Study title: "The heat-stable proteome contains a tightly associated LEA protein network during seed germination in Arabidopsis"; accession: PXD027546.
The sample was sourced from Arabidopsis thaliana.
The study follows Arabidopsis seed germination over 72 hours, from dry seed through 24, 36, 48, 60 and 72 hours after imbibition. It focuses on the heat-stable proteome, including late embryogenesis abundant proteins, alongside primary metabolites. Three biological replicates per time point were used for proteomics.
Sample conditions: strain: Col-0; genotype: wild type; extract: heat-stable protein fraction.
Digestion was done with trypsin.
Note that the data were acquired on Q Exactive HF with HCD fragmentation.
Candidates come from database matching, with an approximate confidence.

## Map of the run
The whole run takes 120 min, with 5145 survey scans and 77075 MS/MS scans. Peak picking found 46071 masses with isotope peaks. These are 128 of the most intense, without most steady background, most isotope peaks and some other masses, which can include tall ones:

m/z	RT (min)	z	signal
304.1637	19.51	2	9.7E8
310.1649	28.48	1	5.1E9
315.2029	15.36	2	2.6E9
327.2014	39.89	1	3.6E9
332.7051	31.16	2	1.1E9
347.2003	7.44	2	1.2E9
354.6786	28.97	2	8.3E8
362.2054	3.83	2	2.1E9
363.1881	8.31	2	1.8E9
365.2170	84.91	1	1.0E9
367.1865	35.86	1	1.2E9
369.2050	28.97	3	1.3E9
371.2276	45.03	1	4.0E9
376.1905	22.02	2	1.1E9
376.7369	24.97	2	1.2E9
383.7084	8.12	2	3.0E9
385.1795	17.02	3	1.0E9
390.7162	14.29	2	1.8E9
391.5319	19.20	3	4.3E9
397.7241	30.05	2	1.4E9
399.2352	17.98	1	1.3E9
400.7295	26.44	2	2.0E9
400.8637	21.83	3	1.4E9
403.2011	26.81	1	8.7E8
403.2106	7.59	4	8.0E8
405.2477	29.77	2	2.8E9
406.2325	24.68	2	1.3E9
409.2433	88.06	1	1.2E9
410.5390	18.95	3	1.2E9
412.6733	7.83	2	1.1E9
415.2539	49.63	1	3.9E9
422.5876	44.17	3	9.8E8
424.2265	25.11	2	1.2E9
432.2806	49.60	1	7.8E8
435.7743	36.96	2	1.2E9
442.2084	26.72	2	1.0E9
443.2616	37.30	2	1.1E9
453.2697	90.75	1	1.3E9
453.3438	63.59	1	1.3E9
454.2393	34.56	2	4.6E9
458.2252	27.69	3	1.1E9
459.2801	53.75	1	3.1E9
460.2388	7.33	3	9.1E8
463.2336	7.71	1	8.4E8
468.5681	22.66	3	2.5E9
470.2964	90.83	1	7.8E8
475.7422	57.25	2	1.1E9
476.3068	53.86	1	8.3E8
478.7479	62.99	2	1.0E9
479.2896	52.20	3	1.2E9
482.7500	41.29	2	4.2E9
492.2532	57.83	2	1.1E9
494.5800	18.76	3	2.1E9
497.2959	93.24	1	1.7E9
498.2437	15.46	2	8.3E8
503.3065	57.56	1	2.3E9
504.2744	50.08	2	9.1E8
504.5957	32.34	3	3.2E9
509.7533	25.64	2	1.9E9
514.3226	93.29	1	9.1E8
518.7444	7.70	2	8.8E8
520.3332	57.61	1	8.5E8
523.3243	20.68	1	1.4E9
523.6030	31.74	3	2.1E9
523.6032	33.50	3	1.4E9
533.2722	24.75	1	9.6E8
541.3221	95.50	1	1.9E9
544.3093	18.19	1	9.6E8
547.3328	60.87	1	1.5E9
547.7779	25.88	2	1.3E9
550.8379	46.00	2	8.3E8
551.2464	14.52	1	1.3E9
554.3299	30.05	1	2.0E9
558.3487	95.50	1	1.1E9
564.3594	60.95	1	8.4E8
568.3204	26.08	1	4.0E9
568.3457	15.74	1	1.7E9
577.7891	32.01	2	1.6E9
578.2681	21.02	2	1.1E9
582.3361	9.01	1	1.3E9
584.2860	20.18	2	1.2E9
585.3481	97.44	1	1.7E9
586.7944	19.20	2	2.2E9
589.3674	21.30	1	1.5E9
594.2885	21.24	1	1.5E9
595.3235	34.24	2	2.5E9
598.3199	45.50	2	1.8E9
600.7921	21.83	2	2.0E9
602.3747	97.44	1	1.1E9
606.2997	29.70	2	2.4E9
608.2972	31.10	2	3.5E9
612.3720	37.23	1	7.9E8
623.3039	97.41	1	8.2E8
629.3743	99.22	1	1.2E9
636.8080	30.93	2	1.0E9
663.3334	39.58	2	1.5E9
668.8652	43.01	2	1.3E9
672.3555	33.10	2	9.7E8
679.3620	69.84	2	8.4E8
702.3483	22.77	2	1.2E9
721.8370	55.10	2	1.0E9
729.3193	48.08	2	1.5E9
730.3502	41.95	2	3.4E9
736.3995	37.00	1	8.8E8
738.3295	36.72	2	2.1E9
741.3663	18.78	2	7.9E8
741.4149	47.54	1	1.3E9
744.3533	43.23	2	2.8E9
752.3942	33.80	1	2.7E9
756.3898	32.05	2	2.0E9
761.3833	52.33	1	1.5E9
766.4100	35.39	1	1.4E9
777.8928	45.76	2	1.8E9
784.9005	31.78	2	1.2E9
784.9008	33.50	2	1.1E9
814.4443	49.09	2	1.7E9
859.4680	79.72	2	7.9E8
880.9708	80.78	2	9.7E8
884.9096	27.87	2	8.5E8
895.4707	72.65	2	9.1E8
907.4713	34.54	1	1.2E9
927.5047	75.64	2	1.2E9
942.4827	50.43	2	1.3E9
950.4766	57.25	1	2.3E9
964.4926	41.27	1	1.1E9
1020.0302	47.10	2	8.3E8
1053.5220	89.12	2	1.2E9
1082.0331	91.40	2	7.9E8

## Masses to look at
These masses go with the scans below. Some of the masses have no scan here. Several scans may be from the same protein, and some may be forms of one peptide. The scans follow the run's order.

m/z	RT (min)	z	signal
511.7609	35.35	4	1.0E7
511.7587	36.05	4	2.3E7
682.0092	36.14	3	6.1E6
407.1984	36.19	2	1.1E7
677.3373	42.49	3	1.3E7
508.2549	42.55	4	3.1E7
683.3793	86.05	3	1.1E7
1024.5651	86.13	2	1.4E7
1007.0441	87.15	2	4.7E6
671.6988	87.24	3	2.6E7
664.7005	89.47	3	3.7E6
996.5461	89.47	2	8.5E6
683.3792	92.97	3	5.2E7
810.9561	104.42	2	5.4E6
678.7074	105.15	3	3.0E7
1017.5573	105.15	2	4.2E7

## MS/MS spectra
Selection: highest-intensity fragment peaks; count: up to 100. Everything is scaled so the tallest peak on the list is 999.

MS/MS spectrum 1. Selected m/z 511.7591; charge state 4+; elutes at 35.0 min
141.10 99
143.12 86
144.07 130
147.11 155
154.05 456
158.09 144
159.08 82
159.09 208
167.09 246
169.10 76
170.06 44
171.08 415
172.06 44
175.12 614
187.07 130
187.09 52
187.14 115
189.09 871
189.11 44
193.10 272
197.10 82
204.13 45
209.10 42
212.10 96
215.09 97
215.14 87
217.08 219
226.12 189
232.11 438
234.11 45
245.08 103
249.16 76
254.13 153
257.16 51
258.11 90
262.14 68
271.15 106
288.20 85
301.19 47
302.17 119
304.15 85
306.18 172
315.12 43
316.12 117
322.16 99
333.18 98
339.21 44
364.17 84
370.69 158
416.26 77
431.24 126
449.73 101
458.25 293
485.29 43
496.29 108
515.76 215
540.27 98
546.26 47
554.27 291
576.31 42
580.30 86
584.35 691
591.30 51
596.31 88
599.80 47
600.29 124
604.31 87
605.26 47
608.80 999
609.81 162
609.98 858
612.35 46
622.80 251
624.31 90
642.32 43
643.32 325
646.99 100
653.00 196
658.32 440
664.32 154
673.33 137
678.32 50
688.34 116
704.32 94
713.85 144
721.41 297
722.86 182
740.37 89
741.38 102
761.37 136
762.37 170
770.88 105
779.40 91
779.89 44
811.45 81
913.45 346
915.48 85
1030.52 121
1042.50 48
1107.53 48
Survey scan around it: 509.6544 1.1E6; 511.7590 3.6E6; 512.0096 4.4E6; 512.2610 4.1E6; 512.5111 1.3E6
Annotated peaks: 141.10: AP-28 internal | 158.09: y1-17 | 159.08: EG-28 internal | 159.09: immonium W | 169.10: AP internal | 175.12: y1 | 187.07: EG internal | 189.09: a2 | 209.10: HA internal | 217.08: b2 | 226.12: PQ internal | 257.16: y4(2+) | 271.15: GGR internal | 288.20: y2 | 416.26: y3 | 449.73: y7-17(2+) | 458.25: y7(2+) | 496.29: y4-17 | 515.76: y8(2+) | 584.35: y5 | 599.80: y9-18(2+) | 600.29: y9-17(2+) | 608.80: y9(2+) | 609.98: y15(3+) | 653.00: y16(3+) | 713.85: y11-18(2+) | 721.41: y6 | 722.86: y11(2+) | 779.40: y12(2+) | 915.48: y7 | 1030.52: y8
Best candidate: SEGGRIEVWDH(+57.02)HAPQLR
Posterior probability: 0.85
Close rivals: none of these - 0.15
Protein: 12S seed storage protein CRB (CRB, P15456)

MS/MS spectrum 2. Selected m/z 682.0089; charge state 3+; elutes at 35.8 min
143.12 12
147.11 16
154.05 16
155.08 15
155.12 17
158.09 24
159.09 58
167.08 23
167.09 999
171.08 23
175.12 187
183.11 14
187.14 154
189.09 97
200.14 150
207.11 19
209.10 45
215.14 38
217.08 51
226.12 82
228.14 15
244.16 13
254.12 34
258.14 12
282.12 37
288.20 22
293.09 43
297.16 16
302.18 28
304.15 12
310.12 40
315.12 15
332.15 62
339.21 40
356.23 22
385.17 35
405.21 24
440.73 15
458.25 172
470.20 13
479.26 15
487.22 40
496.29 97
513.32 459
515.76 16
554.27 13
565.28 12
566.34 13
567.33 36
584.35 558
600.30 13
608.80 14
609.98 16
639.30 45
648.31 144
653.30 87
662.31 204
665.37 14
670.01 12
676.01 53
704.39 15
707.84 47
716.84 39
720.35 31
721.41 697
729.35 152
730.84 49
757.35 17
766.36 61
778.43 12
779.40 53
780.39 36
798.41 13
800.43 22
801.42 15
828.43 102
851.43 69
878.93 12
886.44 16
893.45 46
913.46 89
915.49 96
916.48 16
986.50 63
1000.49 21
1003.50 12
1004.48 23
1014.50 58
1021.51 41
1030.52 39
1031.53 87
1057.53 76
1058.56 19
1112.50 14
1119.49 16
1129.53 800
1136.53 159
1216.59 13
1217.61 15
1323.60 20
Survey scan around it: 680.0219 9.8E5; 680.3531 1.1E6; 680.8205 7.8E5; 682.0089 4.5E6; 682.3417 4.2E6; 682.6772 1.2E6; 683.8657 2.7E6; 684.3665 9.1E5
Same neutral mass as scan 1, at another charge. The peaks in common include that scan's y6, y7, y7(2+), y8, y8(2+), y9(2+), y12(2+) and y15(3+).
Annotated peaks: 158.09: y1-17 | 159.09: immonium W | 175.12: y1 | 189.09: a2 | 209.10: HA internal | 217.08: b2 | 226.12: PQ internal | 282.12: DH(+57.02)-28 internal | 288.20: y2 | 297.16: APQ internal | 304.15: H(+57.02)H-28 internal | 310.12: DH(+57.02) internal | 332.15: H(+57.02)H internal | 339.21: PQL internal | 458.25: y7(2+) | 470.20: b5-17 | 487.22: b5 | 496.29: y4-17 | 513.32: y4 | 515.76: y8(2+) | 567.33: y5-17 | 584.35: y5 | 608.80: y9(2+) | 609.98: y15(3+) | 653.30: b11-18(2+) | 662.31: b11(2+) | 676.01: precursor-18(3+) | 704.39: y6-17 | 721.41: y6 | 729.35: b7 | 730.84: b12(2+) | 757.35: b13-18(2+) | 766.36: b13(2+) | 779.40: y12(2+) | 800.43: a8 | 828.43: b8 | 915.49: y7 | 986.50: a9 | 1014.50: b9 | 1030.52: y8 | 1112.50: b10-17 | 1129.53: b10 | 1323.60: b11
Best candidate: SEGGRIEVWDH(+57.02)HAPQLR
Posterior probability: 0.90
Protein: 12S seed storage protein CRB (CRB, P15456)

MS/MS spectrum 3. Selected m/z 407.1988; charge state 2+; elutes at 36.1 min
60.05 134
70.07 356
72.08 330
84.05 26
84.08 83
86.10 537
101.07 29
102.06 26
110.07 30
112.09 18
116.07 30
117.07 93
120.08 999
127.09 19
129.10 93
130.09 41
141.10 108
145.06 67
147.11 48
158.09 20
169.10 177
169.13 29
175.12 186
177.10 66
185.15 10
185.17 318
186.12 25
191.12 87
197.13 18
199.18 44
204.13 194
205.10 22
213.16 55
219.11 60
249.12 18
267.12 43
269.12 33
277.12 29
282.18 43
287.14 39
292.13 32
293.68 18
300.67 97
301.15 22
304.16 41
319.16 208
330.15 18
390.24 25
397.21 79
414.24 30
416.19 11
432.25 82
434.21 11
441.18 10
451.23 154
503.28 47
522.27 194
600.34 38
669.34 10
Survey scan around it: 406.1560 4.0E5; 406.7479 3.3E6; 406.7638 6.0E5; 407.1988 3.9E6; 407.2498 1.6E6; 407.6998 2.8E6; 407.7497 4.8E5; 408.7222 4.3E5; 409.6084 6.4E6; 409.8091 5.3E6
Annotated peaks: 60.05: a1 | 84.05: immonium E-18 | 102.06: immonium E | 112.09: immonium R-17 | 117.07: a2 | 120.08: immonium F | 145.06: b2 | 158.09: y1-17 | 175.12: y1 | 287.14: y2-17 | 292.13: b3 | 304.16: y2 | 434.21: y3-17 | 451.23: y3 | 522.27: y4 | 669.34: y5
Best candidate: SGFAFER
Posterior probability: 0.98
Protein: 12S seed storage protein CRB (CRB, P15456)

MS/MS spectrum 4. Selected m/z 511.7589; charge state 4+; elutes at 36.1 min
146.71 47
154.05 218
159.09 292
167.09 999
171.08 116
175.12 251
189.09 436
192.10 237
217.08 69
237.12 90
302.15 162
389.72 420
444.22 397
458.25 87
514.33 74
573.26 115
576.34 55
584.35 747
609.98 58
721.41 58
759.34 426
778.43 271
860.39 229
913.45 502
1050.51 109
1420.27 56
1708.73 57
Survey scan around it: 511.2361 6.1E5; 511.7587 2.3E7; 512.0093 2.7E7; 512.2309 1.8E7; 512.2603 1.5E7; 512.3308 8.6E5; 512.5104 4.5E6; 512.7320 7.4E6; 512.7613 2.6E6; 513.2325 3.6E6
Annotated peaks: 159.09: immonium W | 175.12: y1 | 189.09: a2 | 217.08: b2 | 389.72: y6(2+) | 458.25: y7(2+) | 584.35: y5 | 609.98: y15(3+) | 778.43: y6
Best candidate: SEGGRIEVWDHH(+57.02)APQLR
Posterior probability: 0.40
Close rivals: none of these - 0.60
Protein: 12S seed storage protein CRB (CRB, P15456), if the peptide is right

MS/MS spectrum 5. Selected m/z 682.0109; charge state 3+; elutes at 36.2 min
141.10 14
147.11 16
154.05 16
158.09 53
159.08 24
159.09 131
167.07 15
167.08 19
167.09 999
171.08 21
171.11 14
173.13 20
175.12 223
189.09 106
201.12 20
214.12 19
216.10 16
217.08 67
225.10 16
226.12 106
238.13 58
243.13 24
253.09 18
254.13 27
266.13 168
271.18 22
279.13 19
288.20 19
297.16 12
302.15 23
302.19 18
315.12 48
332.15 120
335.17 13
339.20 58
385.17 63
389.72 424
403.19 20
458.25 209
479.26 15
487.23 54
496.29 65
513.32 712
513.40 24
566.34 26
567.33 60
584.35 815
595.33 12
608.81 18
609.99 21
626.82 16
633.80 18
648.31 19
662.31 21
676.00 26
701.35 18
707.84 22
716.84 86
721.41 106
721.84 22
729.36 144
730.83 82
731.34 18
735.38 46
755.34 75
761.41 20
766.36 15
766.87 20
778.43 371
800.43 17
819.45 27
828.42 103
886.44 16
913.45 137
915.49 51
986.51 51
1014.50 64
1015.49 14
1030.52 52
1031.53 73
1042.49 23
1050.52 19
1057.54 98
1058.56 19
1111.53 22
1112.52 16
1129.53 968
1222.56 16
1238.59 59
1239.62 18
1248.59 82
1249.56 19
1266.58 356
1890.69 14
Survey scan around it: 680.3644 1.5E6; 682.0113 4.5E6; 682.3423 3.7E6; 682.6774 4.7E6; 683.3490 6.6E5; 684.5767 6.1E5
Same neutral mass as scan 1, at another charge. A modification may sit on another residue here, which would move the fragments between the two sites. The peaks in common include scan 1's y1, y2, y5, y7, y7(2+), y8, y9(2+) and y15(3+).
Annotated peaks: 158.09: y1-17 | 159.09: immonium W | 175.12: y1 | 189.09: a2 | 217.08: b2 | 225.10: DH-28 internal | 226.12: PQ internal | 238.13: H(+57.02)A-28 internal | 243.13: IE internal | 253.09: DH internal | 266.13: H(+57.02)A internal | 271.18: y2-17 | 288.20: y2 | 297.16: APQ internal | 332.15: HH(+57.02) internal | 339.20: PQL internal | 389.72: y6(2+) | 403.19: HH(+57.02)A internal | 458.25: y7(2+) | 487.23: b5 | 496.29: y4-17 | 513.32: y4 | 567.33: y5-17 | 584.35: y5 | 608.81: y9(2+) | 609.99: y15(3+) | 633.80: b11(2+) | 676.00: precursor-18(3+) | 701.35: a7 | 721.84: b12-18(2+) | 729.36: b7 | 761.41: y6-17 | 766.36: b13(2+) | 766.87: b13(2+) M+1 | 778.43: y6 | 800.43: a8 | 828.42: b8 | 915.49: y7 | 986.51: a9 | 1014.50: b9 | 1030.52: y8 | 1129.53: b10 | 1238.59: a11 | 1249.56: b11-17 | 1266.58: b11
Best candidate: SEGGRIEVWDHH(+57.02)APQLR
Posterior probability: 0.90
Protein: 12S seed storage protein CRB (CRB, P15456)

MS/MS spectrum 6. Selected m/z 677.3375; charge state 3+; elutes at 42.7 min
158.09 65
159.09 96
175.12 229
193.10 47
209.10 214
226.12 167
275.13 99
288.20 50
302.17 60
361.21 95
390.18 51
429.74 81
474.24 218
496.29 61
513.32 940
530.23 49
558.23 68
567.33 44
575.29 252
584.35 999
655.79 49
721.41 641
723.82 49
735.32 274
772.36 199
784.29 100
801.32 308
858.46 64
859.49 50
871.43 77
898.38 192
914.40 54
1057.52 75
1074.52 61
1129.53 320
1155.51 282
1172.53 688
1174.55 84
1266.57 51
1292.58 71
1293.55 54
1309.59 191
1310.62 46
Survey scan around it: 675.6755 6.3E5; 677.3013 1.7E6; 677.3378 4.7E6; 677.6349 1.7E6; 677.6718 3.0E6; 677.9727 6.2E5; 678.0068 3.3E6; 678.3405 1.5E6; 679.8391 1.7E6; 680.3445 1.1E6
Compared with scan 2, the neutral mass is about 14.01 Da lighter. Shared peaks include that scan's y1, y2, y4, y5 and y6. Moved by the same mass: that scan's b11 to 1309.59.
Annotated peaks: 158.09: y1-17 | 159.09: immonium W | 175.12: y1 | 209.10: HA internal | 226.12: PQ internal | 275.13: HH internal | 288.20: y2 | 361.21: y6(2+) | 429.74: y7(2+) | 496.29: y4-17 | 513.32: y4 | 530.23: b5 | 567.33: y5-17 | 584.35: y5 | 721.41: y6 | 772.36: b7 | 858.46: y7 | 871.43: b8 | 1155.51: b10-17 | 1172.53: b10 | 1292.58: b11-17 | 1309.59: b11
Best candidate: (+43.01)-SEGGRIEVWDHHAPQLR
Posterior probability: 0.90
Protein: 12S seed storage protein CRB (CRB, P15456)

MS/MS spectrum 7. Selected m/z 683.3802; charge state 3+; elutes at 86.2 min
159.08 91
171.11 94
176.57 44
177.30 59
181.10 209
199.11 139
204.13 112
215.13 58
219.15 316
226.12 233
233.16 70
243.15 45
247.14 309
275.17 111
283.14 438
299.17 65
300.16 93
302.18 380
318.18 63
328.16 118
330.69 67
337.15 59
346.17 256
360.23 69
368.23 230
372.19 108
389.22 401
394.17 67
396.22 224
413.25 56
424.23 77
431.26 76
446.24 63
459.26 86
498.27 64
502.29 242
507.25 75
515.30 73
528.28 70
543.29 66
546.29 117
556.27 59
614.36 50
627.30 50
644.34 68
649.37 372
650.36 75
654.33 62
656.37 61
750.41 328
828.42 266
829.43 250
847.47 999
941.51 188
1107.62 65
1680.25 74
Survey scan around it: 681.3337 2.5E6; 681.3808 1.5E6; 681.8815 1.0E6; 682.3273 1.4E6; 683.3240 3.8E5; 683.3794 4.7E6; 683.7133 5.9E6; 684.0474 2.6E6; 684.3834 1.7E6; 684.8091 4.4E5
Annotated peaks: 171.11: GL internal | 181.10: PT-18 internal | 199.11: PT internal | 204.13: y2 | 219.15: a2 | 226.12: PQ internal | 247.14: b2 | 275.17: y3 | 283.14: PQG internal | 299.17: QGL internal | 318.18: GLF internal | 328.16: PTF-18 internal | 346.17: PTF internal | 360.23: b3 | 372.19: y4-17 | 389.22: y4 | 396.22: PQGL internal | 424.23: y8(2+) | 431.26: GLFL internal | 446.24: QGLF internal | 502.29: y5 | 528.28: b4-18 | 543.29: PQGLF internal | 546.29: b4 | 644.34: PTFLNA internal | 649.37: y6 | 750.41: y7 | 828.42: b7 | 847.47: y8 | 941.51: b8 | 1107.62: y10
Best candidate: FVIE(+57.02)PQGLFLPTFLNAGK
Posterior probability: 0.90
Protein: 12S seed storage protein CRB (CRB, P15456)

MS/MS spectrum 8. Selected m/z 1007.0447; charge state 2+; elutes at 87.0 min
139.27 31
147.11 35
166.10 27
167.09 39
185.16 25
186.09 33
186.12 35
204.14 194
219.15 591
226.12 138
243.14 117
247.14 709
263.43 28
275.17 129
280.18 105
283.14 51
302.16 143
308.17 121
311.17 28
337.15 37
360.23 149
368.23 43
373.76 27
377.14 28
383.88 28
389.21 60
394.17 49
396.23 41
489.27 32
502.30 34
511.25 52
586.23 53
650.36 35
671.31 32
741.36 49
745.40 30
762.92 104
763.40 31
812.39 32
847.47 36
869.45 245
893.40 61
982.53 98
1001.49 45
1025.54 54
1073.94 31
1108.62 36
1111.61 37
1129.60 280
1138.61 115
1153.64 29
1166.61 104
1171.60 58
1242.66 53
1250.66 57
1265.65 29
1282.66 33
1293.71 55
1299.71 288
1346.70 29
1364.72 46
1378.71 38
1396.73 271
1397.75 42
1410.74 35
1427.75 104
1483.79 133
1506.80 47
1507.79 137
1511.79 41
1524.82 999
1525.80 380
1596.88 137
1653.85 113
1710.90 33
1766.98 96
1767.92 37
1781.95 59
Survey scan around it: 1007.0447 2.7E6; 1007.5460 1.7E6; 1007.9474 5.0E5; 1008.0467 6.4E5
Annotated peaks: no ion series assigned
Best candidate: none found

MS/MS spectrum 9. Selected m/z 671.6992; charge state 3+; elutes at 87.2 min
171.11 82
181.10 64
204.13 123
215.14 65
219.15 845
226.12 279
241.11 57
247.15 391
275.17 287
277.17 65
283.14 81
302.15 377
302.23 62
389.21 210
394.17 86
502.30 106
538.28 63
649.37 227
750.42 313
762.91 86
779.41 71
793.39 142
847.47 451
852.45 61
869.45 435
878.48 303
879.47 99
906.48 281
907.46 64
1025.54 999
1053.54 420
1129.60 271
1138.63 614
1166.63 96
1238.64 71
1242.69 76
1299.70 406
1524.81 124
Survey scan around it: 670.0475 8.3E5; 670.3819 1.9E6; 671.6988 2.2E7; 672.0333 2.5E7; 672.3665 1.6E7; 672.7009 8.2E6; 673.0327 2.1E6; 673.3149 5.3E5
Annotated peaks: no ion series assigned
Best candidate: no peptide assigned

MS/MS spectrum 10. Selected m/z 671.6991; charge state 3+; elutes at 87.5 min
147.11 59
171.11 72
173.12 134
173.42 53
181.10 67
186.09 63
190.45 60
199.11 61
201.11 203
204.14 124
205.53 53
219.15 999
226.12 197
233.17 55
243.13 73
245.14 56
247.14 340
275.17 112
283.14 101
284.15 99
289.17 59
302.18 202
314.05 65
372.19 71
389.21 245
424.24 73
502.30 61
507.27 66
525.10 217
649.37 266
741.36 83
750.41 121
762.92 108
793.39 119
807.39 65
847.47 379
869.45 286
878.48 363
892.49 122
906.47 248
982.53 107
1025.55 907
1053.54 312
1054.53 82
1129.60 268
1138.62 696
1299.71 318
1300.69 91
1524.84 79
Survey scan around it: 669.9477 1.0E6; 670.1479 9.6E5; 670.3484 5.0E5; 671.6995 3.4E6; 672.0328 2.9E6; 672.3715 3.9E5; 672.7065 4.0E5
Annotated peaks: no ion series assigned
Best candidate: no confident match

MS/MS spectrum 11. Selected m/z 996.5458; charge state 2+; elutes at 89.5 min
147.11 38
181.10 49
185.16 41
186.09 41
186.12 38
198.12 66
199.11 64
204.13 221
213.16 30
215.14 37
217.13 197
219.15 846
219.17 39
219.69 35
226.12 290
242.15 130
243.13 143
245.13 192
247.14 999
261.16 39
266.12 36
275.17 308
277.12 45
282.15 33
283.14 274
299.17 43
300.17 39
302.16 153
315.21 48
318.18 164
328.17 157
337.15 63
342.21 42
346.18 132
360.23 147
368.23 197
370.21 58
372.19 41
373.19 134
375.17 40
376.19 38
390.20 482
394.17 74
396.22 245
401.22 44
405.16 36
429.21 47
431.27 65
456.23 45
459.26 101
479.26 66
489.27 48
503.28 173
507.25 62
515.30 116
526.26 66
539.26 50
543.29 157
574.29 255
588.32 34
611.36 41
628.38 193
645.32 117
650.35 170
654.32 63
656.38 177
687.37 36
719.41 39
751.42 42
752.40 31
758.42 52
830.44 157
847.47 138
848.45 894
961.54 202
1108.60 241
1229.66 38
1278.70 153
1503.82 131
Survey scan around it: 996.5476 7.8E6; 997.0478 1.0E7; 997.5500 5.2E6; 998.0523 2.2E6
Against scan 7, the neutral mass is about 56.04 Da lighter. Recurring here: scan 7's b2, b3, y2 and y3.
Annotated peaks: 147.11: y1 | 181.10: PT-18 internal | 185.16: VI-28 internal | 186.09: QG internal | 186.12: y2-18 | 198.12: PQ-28 internal | 199.11: PT internal | 204.13: y2 | 213.16: VI internal | 215.14: IE-28 internal | 219.15: a2 | 226.12: PQ internal | 243.13: IE internal | 247.14: b2 | 261.16: LF internal | 275.17: y3 | 283.14: PQG internal | 299.17: QGL internal | 318.18: GLF internal | 328.17: PTF-18 internal | 342.21: b3-18 | 346.18: PTF internal | 360.23: b3 | 372.19: y4-18 | 376.19: FLN(+0.98) internal | 390.20: y4 | 396.22: PQGL internal | 489.27: b4 | 503.28: y5 | 543.29: PQGLF internal | 645.32: PTFLN(+0.98)A internal | 650.35: y6 | 656.38: PQGLFL internal | 830.44: y8-18 | 848.45: y8 | 961.54: y9 | 1108.60: y10 | 1278.70: y12 | 1503.82: y14
Best candidate: FVIEPQGLFLPTFLN(+0.98)AGK
Posterior probability: 0.99
Protein: 12S seed storage protein CRB (CRB, P15456)

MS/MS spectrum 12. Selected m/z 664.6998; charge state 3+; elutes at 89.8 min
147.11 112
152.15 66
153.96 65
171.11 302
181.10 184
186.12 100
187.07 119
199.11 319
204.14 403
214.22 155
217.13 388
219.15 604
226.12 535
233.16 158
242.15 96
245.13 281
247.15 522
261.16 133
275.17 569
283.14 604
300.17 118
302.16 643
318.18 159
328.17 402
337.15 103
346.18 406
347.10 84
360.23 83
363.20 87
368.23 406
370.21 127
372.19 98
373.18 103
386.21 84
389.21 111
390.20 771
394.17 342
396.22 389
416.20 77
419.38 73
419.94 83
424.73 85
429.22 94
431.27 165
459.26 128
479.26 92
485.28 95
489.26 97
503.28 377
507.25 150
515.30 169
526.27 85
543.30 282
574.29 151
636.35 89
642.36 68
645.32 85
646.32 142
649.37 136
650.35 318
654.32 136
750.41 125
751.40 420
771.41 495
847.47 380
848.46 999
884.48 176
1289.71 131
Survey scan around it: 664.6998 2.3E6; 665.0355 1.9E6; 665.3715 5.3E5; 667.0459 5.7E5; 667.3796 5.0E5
Same neutral mass as scan 11, at another charge and at about the same time. Shared peaks include that scan's b4, y1, y2, y3, y4, y5, y6 and y8.
Annotated peaks: 147.11: y1 | 186.12: y2-18 | 204.14: y2 | 219.15: a2 | 247.15: b2 | 275.17: y3 | 283.14: PQG internal | 318.18: GLF internal | 328.17: PTF-18 internal | 346.18: PTF internal | 360.23: b3 | 372.19: y4-18 | 390.20: y4 | 396.22: PQGL internal | 424.73: y8(2+) | 431.27: GLFL internal | 459.26: FLPT internal | 489.26: b4 | 503.28: y5 | 543.30: PQGLF internal | 574.29: PTFLN(+0.98) internal | 645.32: PTFLN(+0.98)A internal | 650.35: y6 | 751.40: y7 | 771.41: b7 | 848.46: y8 | 884.48: b8
Best candidate: FVIEPQGLFLPTFLN(+0.98)AGK
Posterior probability: 0.99
Protein: 12S seed storage protein CRB (CRB, P15456)

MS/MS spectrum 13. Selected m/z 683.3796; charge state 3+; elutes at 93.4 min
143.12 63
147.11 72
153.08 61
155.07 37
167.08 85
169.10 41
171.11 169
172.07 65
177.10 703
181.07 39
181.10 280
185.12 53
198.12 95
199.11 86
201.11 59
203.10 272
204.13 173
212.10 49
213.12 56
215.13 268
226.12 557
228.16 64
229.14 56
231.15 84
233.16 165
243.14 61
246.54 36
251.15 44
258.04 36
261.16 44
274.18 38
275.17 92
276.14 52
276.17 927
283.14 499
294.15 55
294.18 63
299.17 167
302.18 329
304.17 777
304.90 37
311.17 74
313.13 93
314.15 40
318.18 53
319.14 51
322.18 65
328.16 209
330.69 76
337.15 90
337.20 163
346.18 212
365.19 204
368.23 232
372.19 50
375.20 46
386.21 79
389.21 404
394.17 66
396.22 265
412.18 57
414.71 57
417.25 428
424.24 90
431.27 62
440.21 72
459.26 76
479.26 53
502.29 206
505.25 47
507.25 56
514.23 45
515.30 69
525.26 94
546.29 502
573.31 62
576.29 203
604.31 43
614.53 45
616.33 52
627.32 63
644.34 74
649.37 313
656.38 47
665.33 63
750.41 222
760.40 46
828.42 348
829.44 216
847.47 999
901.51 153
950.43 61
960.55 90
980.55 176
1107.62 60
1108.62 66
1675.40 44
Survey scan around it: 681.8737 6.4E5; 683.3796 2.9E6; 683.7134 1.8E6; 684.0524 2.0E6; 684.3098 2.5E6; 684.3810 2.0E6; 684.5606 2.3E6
Same precursor as scan 7, but 7 min later. A modification may sit on another residue here, which would move the fragments between the two sites. Shared peaks include that scan's y3, y4, y5, y6, y7, y8, y8(2+) and y10.
Annotated peaks: 143.12: GL-28 internal | 147.11: y1 | 171.11: GL internal | 177.10: a1 | 181.10: PT-18 internal | 198.12: PQ-28 internal | 199.11: PT internal | 204.13: y2 | 226.12: PQ internal | 233.16: LF-28 internal | 243.14: y5-17(2+) | 261.16: LF internal | 275.17: y3 | 276.17: a2 | 283.14: PQG internal | 299.17: QGL internal | 304.17: b2 | 318.18: GLF internal | 328.16: PTF-18 internal | 346.18: PTF internal | 372.19: y4-17 | 375.20: FLN internal | 389.21: y4 | 396.22: PQGL internal | 412.18: EPQG internal | 417.25: b3 | 424.24: y8(2+) | 431.27: GLFL internal | 459.26: FLPT internal | 502.29: y5 | 546.29: b4 | 573.31: PTFLN internal | 644.34: PTFLNA internal | 649.37: y6 | 656.38: PQGLFL internal | 750.41: y7 | 828.42: b7 | 847.47: y8 | 960.55: y9 | 1107.62: y10 | 1108.62: y10 M+1
Best candidate: (+57.02)-FVIEPQGLFLPTFLNAGK
Posterior probability: 0.75
Close rivals: none of these - 0.25
Protein: 12S seed storage protein CRB (CRB, P15456), if the peptide is right

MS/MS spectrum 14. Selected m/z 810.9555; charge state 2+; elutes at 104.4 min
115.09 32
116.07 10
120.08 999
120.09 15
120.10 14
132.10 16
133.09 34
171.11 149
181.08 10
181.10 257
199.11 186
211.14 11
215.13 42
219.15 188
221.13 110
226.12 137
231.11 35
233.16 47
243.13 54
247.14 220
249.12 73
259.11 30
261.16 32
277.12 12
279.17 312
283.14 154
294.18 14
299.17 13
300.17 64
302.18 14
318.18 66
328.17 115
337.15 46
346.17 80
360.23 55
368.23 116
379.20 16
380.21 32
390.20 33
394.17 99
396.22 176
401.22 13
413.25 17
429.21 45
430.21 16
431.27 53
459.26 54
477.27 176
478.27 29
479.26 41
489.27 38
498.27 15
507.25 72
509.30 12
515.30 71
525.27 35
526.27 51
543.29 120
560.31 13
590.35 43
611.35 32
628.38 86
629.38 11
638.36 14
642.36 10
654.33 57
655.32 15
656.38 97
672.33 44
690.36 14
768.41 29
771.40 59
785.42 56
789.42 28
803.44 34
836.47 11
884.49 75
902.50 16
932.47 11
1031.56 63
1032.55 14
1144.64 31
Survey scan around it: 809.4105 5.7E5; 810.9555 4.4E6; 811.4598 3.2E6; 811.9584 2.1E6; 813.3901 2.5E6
Against scan 11, this peptide measures about 371.18 Da lighter. Recurring here: scan 11's b2, b3 and b4. Shifted by that mass: scan 11's y5 to 132.10 (y1 here), y6 to 279.17 (y2 here), y8 to 477.27 (y4 here), y9 to 590.35 (y5 here).
Annotated peaks: 120.08: immonium F | 132.10: y1 | 171.11: GL internal | 181.10: PT-18 internal | 199.11: PT internal | 211.14: LP internal | 219.15: a2 | 221.13: TF-28 internal | 226.12: PQ internal | 231.11: TF-18 internal | 243.13: IE internal | 247.14: b2 | 249.12: TF internal | 261.16: y2-18 | 279.17: y2 | 283.14: PQG internal | 299.17: QGL internal | 318.18: GLF internal | 328.17: PTF-18 internal | 346.17: PTF internal | 360.23: b3 | 380.21: y3 | 396.22: PQGL internal | 431.27: GLFL internal | 459.26: y4-18 | 477.27: y4 | 489.27: b4 | 543.29: PQGLF internal | 590.35: y5 | 656.38: PQGLFL internal | 771.40: b7 | 884.49: b8 | 1031.56: b9 | 1144.64: b10
Best candidate: FVIEPQGLFLPTFL
Posterior probability: 0.99
Protein: 12S seed storage protein CRB (CRB, P15456)

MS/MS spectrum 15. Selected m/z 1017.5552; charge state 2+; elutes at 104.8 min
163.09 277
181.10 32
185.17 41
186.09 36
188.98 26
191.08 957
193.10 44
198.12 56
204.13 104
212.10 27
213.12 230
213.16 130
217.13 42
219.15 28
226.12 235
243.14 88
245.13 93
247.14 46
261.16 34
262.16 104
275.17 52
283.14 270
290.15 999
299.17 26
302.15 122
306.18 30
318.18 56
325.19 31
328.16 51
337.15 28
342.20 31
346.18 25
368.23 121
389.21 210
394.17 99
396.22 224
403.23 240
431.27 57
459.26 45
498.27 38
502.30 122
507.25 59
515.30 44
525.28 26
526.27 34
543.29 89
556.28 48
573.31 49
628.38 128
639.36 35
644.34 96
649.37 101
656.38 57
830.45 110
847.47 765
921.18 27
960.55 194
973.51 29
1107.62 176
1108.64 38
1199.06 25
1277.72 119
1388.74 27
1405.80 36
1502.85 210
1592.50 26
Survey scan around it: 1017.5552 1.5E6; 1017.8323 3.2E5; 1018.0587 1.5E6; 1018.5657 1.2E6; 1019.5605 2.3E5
Against scan 7, the neutral mass is about 14.02 Da lighter. Recurring here: scan 7's y2, y3, y4, y5, y6, y8 and y10.
Annotated peaks: 163.09: a1 | 185.17: VI-28 internal | 186.09: QG internal | 191.08: b1 | 198.12: PQ-28 internal | 204.13: y2 | 213.16: VI internal | 226.12: PQ internal | 243.14: IE internal | 261.16: LF internal | 262.16: a2 | 275.17: y3 | 283.14: PQG internal | 290.15: b2 | 299.17: QGL internal | 318.18: GLF internal | 328.16: PTF-18 internal | 342.20: VIE internal | 346.18: PTF internal | 389.21: y4 | 396.22: PQGL internal | 403.23: b3 | 431.27: GLFL internal | 459.26: FLPT internal | 502.30: y5 | 543.29: PQGLF internal | 573.31: PTFLN internal | 644.34: PTFLNA internal | 649.37: y6 | 656.38: PQGLFL internal | 830.45: y8-17 | 847.47: y8 | 960.55: y9 | 1107.62: y10 | 1277.72: y12 | 1388.74: y13-17 | 1405.80: y13 | 1502.85: y14
Best candidate: (+43.01)-FVIEPQGLFLPTFLNAGK
Posterior probability: 0.90
Protein: 12S seed storage protein CRB (CRB, P15456)

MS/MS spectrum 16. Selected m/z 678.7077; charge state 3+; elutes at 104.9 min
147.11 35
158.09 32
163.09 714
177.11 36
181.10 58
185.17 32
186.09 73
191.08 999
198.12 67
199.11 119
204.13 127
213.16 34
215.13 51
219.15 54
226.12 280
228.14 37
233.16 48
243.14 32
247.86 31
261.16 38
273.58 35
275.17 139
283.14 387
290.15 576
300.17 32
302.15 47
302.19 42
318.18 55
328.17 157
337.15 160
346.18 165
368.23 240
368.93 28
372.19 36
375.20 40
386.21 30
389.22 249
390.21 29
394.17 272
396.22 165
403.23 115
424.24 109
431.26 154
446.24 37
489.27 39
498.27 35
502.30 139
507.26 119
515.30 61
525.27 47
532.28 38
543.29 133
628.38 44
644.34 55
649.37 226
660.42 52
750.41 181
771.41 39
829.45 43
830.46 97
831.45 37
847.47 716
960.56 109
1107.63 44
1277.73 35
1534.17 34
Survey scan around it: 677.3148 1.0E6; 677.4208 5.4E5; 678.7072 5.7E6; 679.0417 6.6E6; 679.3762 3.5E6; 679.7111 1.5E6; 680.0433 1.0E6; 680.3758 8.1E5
Same neutral mass as scan 15, in a different charge state and at about the same time. Recurring here: that scan's y3, y4, y5, y6, y8, y9, y10 and y12.
Annotated peaks: 147.11: y1 | 158.09: QG-28 internal | 163.09: a1 | 181.10: PT-18 internal | 185.17: VI-28 internal | 186.09: QG internal | 191.08: b1 | 198.12: PQ-28 internal | 199.11: PT internal | 204.13: y2 | 213.16: VI internal | 226.12: PQ internal | 228.14: LN internal | 233.16: LF-28 internal | 243.14: y5-17(2+) | 261.16: LF internal | 275.17: y3 | 283.14: PQG internal | 290.15: b2 | 318.18: GLF internal | 328.17: PTF-18 internal | 346.18: PTF internal | 372.19: y4-17 | 375.20: FLN internal | 389.22: y4 | 396.22: PQGL internal | 403.23: b3 | 424.24: y8(2+) | 431.26: GLFL internal | 446.24: QGLF internal | 502.30: y5 | 532.28: b4 | 644.34: PTFLNA internal | 649.37: y6 | 750.41: y7 | 829.45: y8-18 | 847.47: y8 | 960.56: y9 | 1107.63: y10 | 1277.73: y12
Best candidate: (+43.01)-FVIEPQGLFLPTFLNAGK
Posterior probability: 0.90
Protein: 12S seed storage protein CRB (CRB, P15456)

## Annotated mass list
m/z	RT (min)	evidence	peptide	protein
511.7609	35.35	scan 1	SEGGRIEVWDH(+57.02)HAPQLR	CRB
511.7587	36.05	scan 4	SEGGRIEVWDHH(+57.02)APQLR (only a guess)	CRB, if the peptide is right
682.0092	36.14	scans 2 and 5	SEGGRIEVWDHH(+57.02)APQLR	CRB
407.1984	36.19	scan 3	SGFAFER	CRB
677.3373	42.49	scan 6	(+43.01)-SEGGRIEVWDHHAPQLR	CRB
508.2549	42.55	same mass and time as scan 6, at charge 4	(+43.01)-SEGGRIEVWDHHAPQLR	CRB
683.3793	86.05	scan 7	FVIE(+57.02)PQGLFLPTFLNAGK	CRB
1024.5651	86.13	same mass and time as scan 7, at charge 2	FVIE(+57.02)PQGLFLPTFLNAGK	CRB
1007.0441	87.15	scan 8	unassigned	-
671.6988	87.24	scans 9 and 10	unassigned	-
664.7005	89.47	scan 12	FVIEPQGLFLPTFLN(+0.98)AGK	CRB
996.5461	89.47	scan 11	FVIEPQGLFLPTFLN(+0.98)AGK	CRB
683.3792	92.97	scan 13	(+57.02)-FVIEPQGLFLPTFLNAGK (uncertain)	CRB, if the peptide is right
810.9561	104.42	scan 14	FVIEPQGLFLPTFL	CRB
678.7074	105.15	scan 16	(+43.01)-FVIEPQGLFLPTFLNAGK	CRB
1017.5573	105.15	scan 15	(+43.01)-FVIEPQGLFLPTFLNAGK	CRB

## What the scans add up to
- Scans 1, 2, 3, 5, 6, 7, 11, 12, 14, 15 and 16: 4 peptides of 12S seed storage protein CRB (CRB, P15456). These scans cover residues 46-62 and 64-88 of its 455 residues. Scans 4 and 13 may belong here too.